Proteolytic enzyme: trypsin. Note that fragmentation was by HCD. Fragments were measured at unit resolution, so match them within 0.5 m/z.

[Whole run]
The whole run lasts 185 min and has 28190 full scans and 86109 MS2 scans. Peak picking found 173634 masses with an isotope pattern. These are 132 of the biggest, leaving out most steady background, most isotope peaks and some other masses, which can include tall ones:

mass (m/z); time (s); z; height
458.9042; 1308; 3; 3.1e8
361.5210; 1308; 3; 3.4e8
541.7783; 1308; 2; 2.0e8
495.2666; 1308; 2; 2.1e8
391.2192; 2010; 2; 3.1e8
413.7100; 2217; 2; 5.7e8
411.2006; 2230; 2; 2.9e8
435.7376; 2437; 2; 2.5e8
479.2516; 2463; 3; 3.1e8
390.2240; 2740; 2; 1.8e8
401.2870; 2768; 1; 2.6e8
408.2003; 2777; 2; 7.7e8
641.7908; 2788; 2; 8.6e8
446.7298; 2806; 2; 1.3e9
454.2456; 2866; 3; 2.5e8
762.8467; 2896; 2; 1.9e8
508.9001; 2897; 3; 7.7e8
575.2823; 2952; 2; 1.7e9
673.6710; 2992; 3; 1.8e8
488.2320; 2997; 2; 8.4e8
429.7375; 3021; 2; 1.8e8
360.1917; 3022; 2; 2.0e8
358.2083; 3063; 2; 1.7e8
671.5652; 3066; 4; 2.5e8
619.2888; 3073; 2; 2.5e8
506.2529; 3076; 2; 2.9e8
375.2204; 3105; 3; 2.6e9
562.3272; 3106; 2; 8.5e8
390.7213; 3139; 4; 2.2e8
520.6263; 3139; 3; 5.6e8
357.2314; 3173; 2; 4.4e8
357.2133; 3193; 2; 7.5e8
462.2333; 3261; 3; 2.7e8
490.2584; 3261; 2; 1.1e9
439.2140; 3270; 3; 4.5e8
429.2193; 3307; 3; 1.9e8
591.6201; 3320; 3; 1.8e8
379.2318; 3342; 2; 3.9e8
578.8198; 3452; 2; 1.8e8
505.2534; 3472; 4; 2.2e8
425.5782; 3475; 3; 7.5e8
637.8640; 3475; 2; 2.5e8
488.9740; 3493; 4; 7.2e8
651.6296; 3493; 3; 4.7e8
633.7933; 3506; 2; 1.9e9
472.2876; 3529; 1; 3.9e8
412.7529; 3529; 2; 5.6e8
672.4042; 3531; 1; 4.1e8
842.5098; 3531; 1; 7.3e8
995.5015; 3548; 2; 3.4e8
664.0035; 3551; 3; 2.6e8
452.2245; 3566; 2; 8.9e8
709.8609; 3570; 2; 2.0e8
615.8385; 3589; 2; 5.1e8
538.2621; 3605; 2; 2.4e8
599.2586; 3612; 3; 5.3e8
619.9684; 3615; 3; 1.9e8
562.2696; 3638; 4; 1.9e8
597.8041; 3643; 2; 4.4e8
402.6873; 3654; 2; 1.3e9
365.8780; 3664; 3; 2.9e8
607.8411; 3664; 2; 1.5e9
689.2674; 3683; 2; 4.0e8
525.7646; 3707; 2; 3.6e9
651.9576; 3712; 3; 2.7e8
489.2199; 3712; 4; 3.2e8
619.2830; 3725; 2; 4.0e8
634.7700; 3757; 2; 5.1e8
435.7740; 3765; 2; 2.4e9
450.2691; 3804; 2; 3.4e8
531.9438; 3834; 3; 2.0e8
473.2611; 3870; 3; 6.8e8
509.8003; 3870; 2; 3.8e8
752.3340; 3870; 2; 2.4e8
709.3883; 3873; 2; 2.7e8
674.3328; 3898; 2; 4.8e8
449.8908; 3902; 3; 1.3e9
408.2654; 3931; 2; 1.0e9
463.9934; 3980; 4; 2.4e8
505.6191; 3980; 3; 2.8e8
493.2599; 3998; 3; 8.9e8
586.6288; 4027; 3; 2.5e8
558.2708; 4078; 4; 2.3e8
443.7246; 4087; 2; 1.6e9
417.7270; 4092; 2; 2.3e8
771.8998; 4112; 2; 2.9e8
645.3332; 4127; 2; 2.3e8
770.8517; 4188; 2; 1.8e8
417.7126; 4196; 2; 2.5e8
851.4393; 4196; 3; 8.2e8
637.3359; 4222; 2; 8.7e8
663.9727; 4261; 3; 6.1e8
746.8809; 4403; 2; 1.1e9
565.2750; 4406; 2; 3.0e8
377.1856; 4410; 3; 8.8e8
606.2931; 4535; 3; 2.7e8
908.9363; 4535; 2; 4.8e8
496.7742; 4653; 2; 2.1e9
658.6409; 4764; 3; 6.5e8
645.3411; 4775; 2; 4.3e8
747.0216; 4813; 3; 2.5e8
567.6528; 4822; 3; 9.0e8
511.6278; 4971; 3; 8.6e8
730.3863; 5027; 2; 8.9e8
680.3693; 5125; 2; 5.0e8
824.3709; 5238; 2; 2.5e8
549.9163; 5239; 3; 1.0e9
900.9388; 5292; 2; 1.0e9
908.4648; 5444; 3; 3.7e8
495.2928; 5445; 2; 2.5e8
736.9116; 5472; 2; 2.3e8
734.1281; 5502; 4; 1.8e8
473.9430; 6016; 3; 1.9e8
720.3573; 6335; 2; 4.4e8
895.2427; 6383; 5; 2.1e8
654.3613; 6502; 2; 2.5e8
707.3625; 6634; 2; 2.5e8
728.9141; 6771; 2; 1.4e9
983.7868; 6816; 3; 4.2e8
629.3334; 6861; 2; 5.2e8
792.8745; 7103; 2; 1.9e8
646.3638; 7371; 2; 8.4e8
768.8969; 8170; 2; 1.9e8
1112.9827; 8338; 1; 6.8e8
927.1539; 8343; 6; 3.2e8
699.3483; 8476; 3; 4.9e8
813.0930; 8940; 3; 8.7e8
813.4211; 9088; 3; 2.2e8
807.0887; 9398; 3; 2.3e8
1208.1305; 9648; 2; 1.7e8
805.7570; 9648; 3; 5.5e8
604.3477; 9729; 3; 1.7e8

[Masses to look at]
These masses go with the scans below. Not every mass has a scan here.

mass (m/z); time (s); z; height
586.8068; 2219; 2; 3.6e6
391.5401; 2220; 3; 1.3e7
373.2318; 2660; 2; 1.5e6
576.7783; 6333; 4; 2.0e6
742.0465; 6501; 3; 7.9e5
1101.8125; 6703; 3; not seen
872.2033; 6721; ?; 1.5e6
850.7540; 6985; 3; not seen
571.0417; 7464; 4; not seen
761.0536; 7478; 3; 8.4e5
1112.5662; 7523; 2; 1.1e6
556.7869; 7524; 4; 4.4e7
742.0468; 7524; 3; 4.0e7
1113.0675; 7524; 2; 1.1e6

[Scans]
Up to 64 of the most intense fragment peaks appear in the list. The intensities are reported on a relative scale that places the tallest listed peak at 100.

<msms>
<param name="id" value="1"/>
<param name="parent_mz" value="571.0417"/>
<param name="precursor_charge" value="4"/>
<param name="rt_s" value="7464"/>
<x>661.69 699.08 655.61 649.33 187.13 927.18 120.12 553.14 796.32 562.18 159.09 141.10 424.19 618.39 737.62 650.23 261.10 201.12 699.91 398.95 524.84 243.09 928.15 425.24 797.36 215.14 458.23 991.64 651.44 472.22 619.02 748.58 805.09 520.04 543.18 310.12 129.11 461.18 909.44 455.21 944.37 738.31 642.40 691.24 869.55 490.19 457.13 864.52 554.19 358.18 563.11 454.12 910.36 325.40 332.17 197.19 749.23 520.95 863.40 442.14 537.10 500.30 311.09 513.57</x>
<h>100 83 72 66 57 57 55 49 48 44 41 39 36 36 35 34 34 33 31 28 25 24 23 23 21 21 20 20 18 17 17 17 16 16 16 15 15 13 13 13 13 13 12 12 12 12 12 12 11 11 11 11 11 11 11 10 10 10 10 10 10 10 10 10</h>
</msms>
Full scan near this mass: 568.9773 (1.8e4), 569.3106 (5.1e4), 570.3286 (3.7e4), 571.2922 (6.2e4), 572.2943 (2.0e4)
Top candidate: ADIEDELDKTIELFSTEK(cam)K
Confidence: more likely than not, 70%
Other possibilities: none close
Explained peaks: 120.12 = F immonium; 129.11 = y1-H2O; 159.09 = a2; 187.13 = b2; 325.40 = y5++; 332.17 = y2; 398.95 = y6++; 461.18 = y3; 537.10 = y13+++; 562.18 = y4; 563.11 = y4 isotope; 649.33 = y5; 650.23 = y5 isotope; 661.69 = y16+++; 691.24 = y11++; 699.08 = y17+++; 737.62 = y18+++; 748.58 = y12++; 796.32 = y6; 797.36 = y6 isotope; 805.09 = y13++; 869.55 = y14++; 909.44 = y7; 927.18 = y15++; 991.64 = y16++

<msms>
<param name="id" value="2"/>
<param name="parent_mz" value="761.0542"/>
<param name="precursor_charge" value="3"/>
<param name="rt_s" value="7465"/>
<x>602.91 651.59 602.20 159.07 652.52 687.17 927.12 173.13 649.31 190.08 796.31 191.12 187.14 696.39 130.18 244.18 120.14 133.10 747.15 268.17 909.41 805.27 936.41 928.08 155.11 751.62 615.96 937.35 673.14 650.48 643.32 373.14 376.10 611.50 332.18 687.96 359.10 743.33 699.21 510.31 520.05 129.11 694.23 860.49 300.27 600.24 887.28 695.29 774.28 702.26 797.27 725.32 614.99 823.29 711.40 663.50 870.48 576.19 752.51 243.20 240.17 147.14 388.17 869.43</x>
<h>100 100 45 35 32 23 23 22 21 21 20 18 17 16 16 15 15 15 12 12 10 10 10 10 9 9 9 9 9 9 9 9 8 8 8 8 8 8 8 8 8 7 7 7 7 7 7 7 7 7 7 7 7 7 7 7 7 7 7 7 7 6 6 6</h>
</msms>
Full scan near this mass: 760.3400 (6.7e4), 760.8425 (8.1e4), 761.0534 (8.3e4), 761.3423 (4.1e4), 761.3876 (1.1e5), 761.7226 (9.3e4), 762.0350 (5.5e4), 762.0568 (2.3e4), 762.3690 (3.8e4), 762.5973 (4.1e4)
Top candidate: ADIEDELDKTIELFSTEK(cam)K
Confidence: highly likely, 90%
Other possibilities: none close
Explained peaks: 120.14 = F immonium; 129.11 = y1-H2O; 147.14 = y1; 159.07 = a2; 187.14 = b2; 300.27 = b3; 332.18 = y2; 576.19 = y9++; 649.31 = y5; 650.48 = y5 isotope; 673.14 = b6; 687.17 = b12++; 743.33 = b13++; 796.31 = y6; 797.27 = y6 isotope; 805.27 = y13++; 869.43 = y14++; 909.41 = y7; 927.12 = y15++

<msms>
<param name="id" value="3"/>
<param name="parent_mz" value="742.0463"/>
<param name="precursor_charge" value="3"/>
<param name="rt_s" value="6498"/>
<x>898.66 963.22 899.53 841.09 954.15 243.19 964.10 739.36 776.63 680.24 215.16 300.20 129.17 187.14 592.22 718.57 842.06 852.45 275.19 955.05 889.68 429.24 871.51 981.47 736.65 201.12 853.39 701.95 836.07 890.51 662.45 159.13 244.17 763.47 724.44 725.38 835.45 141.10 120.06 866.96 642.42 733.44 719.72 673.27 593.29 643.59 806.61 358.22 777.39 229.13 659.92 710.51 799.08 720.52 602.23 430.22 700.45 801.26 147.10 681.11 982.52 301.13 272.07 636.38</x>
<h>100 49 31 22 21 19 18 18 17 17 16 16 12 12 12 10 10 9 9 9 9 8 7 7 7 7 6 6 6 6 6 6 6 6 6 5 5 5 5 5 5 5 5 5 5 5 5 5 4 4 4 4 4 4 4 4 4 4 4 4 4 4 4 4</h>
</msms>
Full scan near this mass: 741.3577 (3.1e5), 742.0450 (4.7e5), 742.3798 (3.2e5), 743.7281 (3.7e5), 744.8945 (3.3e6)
Compared with scan 2, the neutral mass is about 57.02 Da lighter. The peaks in common include that scan's b2, b3, b6 and y1. Shifted by that mass, divided by the ion's charge: that scan's y2 to 275.19, y5 to 592.22, y6 to 739.36, y7 to 852.45, y13++ to 776.63.
Top candidate: ADIEDELDKTIELFSTEKK
Confidence: almost certain, 99%
Other possibilities: none close
Explained peaks: 120.06 = F immonium; 129.17 = y1-H2O or y2-H2O++; 147.10 = y1; 159.13 = a2; 187.14 = b2; 215.16 = b4++; 275.19 = y2; 300.20 = b3; 429.24 = b4; 592.22 = y5; 593.29 = y5 isotope; 662.45 = y11++; 673.27 = b6; 680.24 = y17+++; 718.57 = y18+++; 739.36 = y6; 776.63 = y13++; 835.45 = y7-NH3; 841.09 = y14++; 852.45 = y7; 853.39 = y7 isotope; 889.68 = y15-H2O++; 898.66 = y15++; 954.15 = y16-H2O++; 963.22 = y16++; 981.47 = y8; 982.52 = y8 isotope

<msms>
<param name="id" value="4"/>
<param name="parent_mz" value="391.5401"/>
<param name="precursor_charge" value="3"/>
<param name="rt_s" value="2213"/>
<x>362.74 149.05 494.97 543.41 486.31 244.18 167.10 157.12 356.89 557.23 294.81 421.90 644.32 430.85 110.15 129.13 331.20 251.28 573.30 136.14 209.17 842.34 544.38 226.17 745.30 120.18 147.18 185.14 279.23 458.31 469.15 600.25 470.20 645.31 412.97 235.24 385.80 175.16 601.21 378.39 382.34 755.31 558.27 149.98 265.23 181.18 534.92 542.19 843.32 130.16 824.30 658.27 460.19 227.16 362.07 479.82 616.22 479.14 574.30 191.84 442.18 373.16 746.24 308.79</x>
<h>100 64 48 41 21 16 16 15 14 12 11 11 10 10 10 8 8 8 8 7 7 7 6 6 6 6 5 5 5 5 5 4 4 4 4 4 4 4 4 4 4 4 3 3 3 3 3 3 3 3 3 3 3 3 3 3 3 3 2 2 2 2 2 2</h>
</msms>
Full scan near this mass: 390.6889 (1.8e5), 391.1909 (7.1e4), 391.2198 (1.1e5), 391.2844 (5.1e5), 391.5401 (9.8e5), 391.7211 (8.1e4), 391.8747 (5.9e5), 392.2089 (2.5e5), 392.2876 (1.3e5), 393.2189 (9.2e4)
Top candidate: SPQRFPESPK
Confidence: almost certain, 99%
Other possibilities: none close
Explained peaks: 120.18 = F immonium; 129.13 = y1-H2O; 147.18 = y1; 157.12 = a2 or b3++; 167.10 = b2-H2O; 185.14 = b2; 244.18 = y2; 279.23 = y5++; 308.79 = b5++; 331.20 = y3; 362.74 = y9+++; 421.90 = b7++ or y7-H2O++; 430.85 = y7++; 442.18 = y4-H2O; 460.19 = y4; 469.15 = b4; 494.97 = y8++; 543.41 = y9++; 557.23 = y5; 558.27 = y5 isotope; 616.22 = b5

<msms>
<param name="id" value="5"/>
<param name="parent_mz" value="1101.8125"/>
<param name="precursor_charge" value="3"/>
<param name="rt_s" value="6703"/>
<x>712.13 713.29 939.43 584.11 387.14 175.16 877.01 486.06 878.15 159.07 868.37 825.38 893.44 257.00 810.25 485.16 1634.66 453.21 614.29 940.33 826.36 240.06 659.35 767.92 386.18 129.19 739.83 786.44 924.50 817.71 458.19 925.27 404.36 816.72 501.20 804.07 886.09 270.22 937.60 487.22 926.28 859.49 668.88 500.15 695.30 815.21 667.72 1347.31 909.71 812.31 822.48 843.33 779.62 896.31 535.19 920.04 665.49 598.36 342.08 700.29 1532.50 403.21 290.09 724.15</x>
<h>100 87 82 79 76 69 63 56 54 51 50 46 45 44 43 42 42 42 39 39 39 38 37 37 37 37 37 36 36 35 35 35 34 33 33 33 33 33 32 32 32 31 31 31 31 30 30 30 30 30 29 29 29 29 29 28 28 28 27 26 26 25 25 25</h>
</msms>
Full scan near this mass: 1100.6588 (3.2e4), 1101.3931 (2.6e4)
Top candidate: QQFVEYDKNSDDTVTWDEYNIQMYDR with an M+1 precursor
Confidence: more likely than not, 65%
Other possibilities: QQFVEYDKNSDDTVTWDEYN(deam)IQMYDR - less likely, 10%; QQFVEYDKNSDDTVTWDEYNIQ(deam)MYDR - less likely, 5%
Explained peaks (first sequence): 159.07 = W immonium; 175.16 = y1; 240.06 = b2-NH3; 257.00 = b2; 290.09 = y2; 386.18 = b3-H2O; 387.14 = b3-NH3; 453.21 = y3; 584.11 = y4; 614.29 = b5-H2O; 825.38 = y6; 886.09 = b15++; 939.43 = y7; 940.33 = y7 isotope; 1532.50 = y11

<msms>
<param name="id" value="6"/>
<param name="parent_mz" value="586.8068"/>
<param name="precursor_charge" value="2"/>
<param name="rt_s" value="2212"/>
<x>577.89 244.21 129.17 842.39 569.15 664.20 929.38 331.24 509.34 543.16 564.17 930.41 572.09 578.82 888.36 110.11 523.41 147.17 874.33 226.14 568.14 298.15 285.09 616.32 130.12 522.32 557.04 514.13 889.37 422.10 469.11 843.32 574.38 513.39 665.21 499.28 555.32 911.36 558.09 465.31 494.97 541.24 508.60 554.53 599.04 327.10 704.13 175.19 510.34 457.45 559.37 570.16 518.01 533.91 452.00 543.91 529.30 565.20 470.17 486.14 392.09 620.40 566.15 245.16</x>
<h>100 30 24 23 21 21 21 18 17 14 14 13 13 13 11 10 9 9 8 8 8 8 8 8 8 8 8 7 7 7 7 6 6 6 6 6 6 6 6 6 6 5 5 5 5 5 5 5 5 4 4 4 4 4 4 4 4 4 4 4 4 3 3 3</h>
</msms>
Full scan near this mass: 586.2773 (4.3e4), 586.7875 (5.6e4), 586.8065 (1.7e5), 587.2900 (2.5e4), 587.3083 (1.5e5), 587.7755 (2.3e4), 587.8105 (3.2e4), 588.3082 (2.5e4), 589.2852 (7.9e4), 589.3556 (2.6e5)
The same neutral mass as scan 4, in a different charge state and at about the same time. Recurring here: scan 4's b5, y1, y2 and y3.
Top candidate: SPQRFPESPK
Confidence: almost certain, 99%
Other possibilities: none close
Explained peaks: 129.17 = y1-H2O; 147.17 = y1; 226.14 = y2-H2O; 244.21 = y2; 285.09 = a3; 331.24 = y3; 577.89 = precursor-H2O++; 616.32 = b5; 842.39 = b7; 843.32 = b7 isotope; 911.36 = b8-H2O; 929.38 = b8; 930.41 = b8 isotope

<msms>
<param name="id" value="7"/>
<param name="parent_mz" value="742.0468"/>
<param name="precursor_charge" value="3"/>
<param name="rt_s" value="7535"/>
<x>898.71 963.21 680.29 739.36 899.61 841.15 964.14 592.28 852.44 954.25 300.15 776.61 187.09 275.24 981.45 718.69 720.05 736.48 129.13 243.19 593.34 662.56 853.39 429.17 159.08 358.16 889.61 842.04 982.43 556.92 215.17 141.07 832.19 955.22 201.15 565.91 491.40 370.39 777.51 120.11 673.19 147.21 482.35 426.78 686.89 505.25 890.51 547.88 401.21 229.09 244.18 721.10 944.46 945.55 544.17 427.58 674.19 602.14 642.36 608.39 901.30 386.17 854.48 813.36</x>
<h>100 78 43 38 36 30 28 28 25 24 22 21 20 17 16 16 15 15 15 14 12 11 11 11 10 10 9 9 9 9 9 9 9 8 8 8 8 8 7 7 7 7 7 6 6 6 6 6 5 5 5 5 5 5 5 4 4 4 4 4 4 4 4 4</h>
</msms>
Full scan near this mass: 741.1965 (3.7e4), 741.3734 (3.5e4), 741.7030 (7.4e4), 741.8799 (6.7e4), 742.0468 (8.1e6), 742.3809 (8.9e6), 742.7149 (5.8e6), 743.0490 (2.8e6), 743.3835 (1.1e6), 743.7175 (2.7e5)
Same precursor as scan 3, but 17 min later. The peaks in common include scan 3's y8, y11++, y13++, y14++, y15++, y16++, y17+++ and y18+++.
Top candidate: ADIEDELDKTIELFSTEKK
Confidence: almost certain, 99%
Other possibilities: none close
Explained peaks: 120.11 = F immonium; 147.21 = y1; 159.08 = a2; 187.09 = b2; 215.17 = b4++; 275.24 = y2; 300.15 = b3; 386.17 = y3-H2O; 401.21 = a4; 426.78 = y7++; 429.17 = b4; 491.40 = y8++; 505.25 = y4; 544.17 = b5; 547.88 = y9++; 556.92 = b10-H2O++; 565.91 = b10++; 592.28 = y5; 593.34 = y5 isotope; 662.56 = y11++; 673.19 = b6; 680.29 = y17+++; 686.89 = b12++; 718.69 = y18+++; 720.05 = y12++; 739.36 = y6; 776.61 = y13++; 841.15 = y14++; 852.44 = y7; 853.39 = y7 isotope; 889.61 = y15-H2O++; 898.71 = y15++; 901.30 = b8; 963.21 = y16++; 981.45 = y8; 982.43 = y8 isotope

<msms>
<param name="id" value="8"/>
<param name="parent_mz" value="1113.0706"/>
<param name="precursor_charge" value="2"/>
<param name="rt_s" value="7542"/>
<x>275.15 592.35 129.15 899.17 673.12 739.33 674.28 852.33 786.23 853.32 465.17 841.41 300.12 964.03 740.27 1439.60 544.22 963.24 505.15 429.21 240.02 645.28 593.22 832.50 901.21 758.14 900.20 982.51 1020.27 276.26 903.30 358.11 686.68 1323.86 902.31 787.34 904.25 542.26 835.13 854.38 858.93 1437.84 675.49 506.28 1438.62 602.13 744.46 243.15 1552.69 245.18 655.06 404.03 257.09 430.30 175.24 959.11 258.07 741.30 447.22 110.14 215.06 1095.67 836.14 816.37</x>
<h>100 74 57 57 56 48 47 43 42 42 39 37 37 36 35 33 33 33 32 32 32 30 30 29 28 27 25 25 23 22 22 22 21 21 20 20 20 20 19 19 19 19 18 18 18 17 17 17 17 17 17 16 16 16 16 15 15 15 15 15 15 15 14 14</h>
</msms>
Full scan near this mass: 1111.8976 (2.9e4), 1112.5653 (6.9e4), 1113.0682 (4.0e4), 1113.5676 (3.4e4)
Top candidate: ADIEDELDKTIELFSTEKK with an M+1 precursor
Confidence: almost certain, 99%
Other possibilities: none close
Explained peaks: 129.15 = y1-H2O; 257.09 = y2-H2O; 275.15 = y2; 300.12 = b3; 404.03 = y3; 429.21 = b4; 505.15 = y4; 544.22 = b5; 592.35 = y5; 593.22 = y5 isotope; 645.28 = a6; 655.06 = b6-H2O; 673.12 = b6; 739.33 = y6; 758.14 = a7; 786.23 = b7; 787.34 = b7 isotope; 841.41 = y14++; 852.33 = y7; 901.21 = b8; 902.31 = b8 isotope; 963.24 = y16++; 1323.86 = y11

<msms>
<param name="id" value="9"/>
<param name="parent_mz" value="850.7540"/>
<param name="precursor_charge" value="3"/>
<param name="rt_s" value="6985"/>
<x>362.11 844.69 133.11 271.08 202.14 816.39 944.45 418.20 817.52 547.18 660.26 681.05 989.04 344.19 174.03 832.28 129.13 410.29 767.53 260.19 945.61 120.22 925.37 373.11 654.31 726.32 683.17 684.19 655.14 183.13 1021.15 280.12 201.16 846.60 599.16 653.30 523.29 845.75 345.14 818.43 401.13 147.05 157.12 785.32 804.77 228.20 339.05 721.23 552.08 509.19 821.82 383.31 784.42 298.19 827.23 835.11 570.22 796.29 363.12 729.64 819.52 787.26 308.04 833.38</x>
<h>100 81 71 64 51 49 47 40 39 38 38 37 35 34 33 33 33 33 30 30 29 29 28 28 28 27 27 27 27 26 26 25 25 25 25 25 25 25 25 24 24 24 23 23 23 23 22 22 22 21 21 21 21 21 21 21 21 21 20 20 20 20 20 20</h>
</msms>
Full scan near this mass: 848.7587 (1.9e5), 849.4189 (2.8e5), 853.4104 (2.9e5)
Top candidate: NSC(cam)FPTSM(ox)HILEGDQGVISSLLK with an M+1 precursor
Confidence: almost certain, 99%
Other possibilities: none close
Explained peaks: 120.22 = F immonium; 129.13 = y1-H2O; 147.05 = y1; 174.03 = a2; 202.14 = b2; 260.19 = y2; 362.11 = b3; 363.12 = b3 isotope; 373.11 = y3; 509.19 = b4; 547.18 = y5; 660.26 = y6; 681.05 = y19+++; 804.77 = y15++; 816.39 = y8; 844.69 = precursor-H2O+++; 944.45 = y9; 1021.15 = y19++

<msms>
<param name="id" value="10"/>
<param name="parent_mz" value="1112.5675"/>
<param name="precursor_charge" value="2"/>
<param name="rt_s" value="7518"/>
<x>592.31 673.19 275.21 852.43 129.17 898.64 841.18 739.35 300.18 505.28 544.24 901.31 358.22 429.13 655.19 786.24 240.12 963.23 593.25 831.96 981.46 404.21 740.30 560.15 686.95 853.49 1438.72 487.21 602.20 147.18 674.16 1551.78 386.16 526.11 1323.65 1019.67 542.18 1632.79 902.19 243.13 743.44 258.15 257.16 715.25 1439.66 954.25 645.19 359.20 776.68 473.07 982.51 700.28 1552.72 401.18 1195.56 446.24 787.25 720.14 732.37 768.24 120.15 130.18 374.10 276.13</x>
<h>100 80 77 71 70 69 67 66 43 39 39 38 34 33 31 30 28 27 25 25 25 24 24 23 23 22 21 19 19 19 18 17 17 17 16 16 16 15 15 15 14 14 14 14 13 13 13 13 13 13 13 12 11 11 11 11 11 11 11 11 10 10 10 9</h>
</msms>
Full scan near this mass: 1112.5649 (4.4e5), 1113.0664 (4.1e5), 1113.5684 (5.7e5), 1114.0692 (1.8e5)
Same neutral mass as scan 7, in a different charge state and at about the same time. The peaks in common include scan 7's y6, y7, y8, y12++, y13++, y14++, y15++ and y16++.
Top candidate: ADIEDELDKTIELFSTEKK
Confidence: almost certain, 99%
Other possibilities: none close
Explained peaks: 120.15 = F immonium; 129.17 = y1-H2O or y2-H2O++; 147.18 = y1; 257.16 = y2-H2O; 258.15 = y2-NH3; 275.21 = y2; 300.18 = b3; 386.16 = y3-H2O; 401.18 = a4; 404.21 = y3; 429.13 = b4; 487.21 = y4-H2O; 505.28 = y4; 526.11 = b5-H2O; 544.24 = b5; 592.31 = y5; 593.25 = y5 isotope; 645.19 = a6; 655.19 = b6-H2O; 673.19 = b6; 674.16 = b6 isotope; 686.95 = b12++; 720.14 = y12++; 739.35 = y6; 740.30 = y6 isotope; 743.44 = b13++; 768.24 = b7-H2O; 776.68 = y13++; 786.24 = b7; 787.25 = b7 isotope; 831.96 = y14-H2O++; 841.18 = y14++; 852.43 = y7; 853.49 = y7 isotope; 898.64 = y15++; 901.31 = b8; 902.19 = b8 isotope; 963.23 = y16++; 981.46 = y8; 982.51 = y8 isotope; 1019.67 = y17++; 1195.56 = y10; 1323.65 = y11; 1438.72 = y12; 1439.66 = y12 isotope; 1551.78 = y13; 1552.72 = y13 isotope; 1632.79 = b14

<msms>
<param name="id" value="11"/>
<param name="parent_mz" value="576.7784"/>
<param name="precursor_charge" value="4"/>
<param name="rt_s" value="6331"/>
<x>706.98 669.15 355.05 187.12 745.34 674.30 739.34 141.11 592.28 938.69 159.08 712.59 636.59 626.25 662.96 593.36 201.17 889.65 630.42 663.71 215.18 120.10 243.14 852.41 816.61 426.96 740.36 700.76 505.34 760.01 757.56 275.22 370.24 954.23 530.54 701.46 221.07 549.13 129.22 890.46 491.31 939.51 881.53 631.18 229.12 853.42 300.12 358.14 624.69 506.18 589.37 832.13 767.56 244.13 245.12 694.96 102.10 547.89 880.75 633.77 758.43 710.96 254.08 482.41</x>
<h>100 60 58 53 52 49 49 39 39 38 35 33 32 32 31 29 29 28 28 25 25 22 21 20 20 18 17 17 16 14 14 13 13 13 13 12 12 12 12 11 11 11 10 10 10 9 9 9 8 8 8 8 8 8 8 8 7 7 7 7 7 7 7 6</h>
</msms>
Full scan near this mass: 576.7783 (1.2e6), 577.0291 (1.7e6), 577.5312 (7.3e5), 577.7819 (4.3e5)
Against scan 2, the neutral mass is about 22.94 Da heavier. Shared peaks include that scan's b2 and b3. Moved by the same mass, divided by the ion's charge: scan 2's y13++ to 816.61, y14++ to 880.75, y15++ to 938.69.
Top candidate: ADIEDELDKT(ph)IELFSTEKK
Confidence: highly likely, 95%
Other possibilities: none close
Explained peaks: 120.10 = F immonium; 159.08 = a2; 187.12 = b2; 275.22 = y2; 300.12 = b3; 370.24 = y6++; 426.96 = y7++; 491.31 = y8++; 505.34 = y4; 547.89 = y9++; 589.37 = y10-H3PO4++; 592.28 = y5; 626.25 = y15+++; 669.15 = y16+++; 706.98 = y17+++; 710.96 = y12-H3PO4++; 739.34 = y6; 740.36 = y6 isotope; 745.34 = y18+++; 760.01 = y12++; 767.56 = y13-H3PO4++; 816.61 = y13++; 832.13 = y14-H3PO4++; 852.41 = y7; 853.42 = y7 isotope; 880.75 = y14++; 889.65 = y15-H3PO4++; 938.69 = y15++; 954.23 = y16-H3PO4++

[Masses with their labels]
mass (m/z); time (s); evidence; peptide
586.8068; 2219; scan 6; SPQRFPESPK
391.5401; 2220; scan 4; SPQRFPESPK
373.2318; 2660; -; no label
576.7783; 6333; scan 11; ADIEDELDKT(ph)IELFSTEKK
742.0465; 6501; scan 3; ADIEDELDKTIELFSTEKK
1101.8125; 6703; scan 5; QQFVEYDKNSDDTVTWDEYNIQMYDR with an M+1 precursor (modification uncertain)
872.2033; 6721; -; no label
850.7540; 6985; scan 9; NSC(cam)FPTSM(ox)HILEGDQGVISSLLK with an M+1 precursor
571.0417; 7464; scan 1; ADIEDELDKTIELFSTEK(cam)K (uncertain)
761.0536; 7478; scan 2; ADIEDELDKTIELFSTEK(cam)K
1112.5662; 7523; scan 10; ADIEDELDKTIELFSTEKK
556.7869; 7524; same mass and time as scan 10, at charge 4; ADIEDELDKTIELFSTEKK
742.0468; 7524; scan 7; ADIEDELDKTIELFSTEKK
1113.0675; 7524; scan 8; ADIEDELDKTIELFSTEKK with an M+1 precursor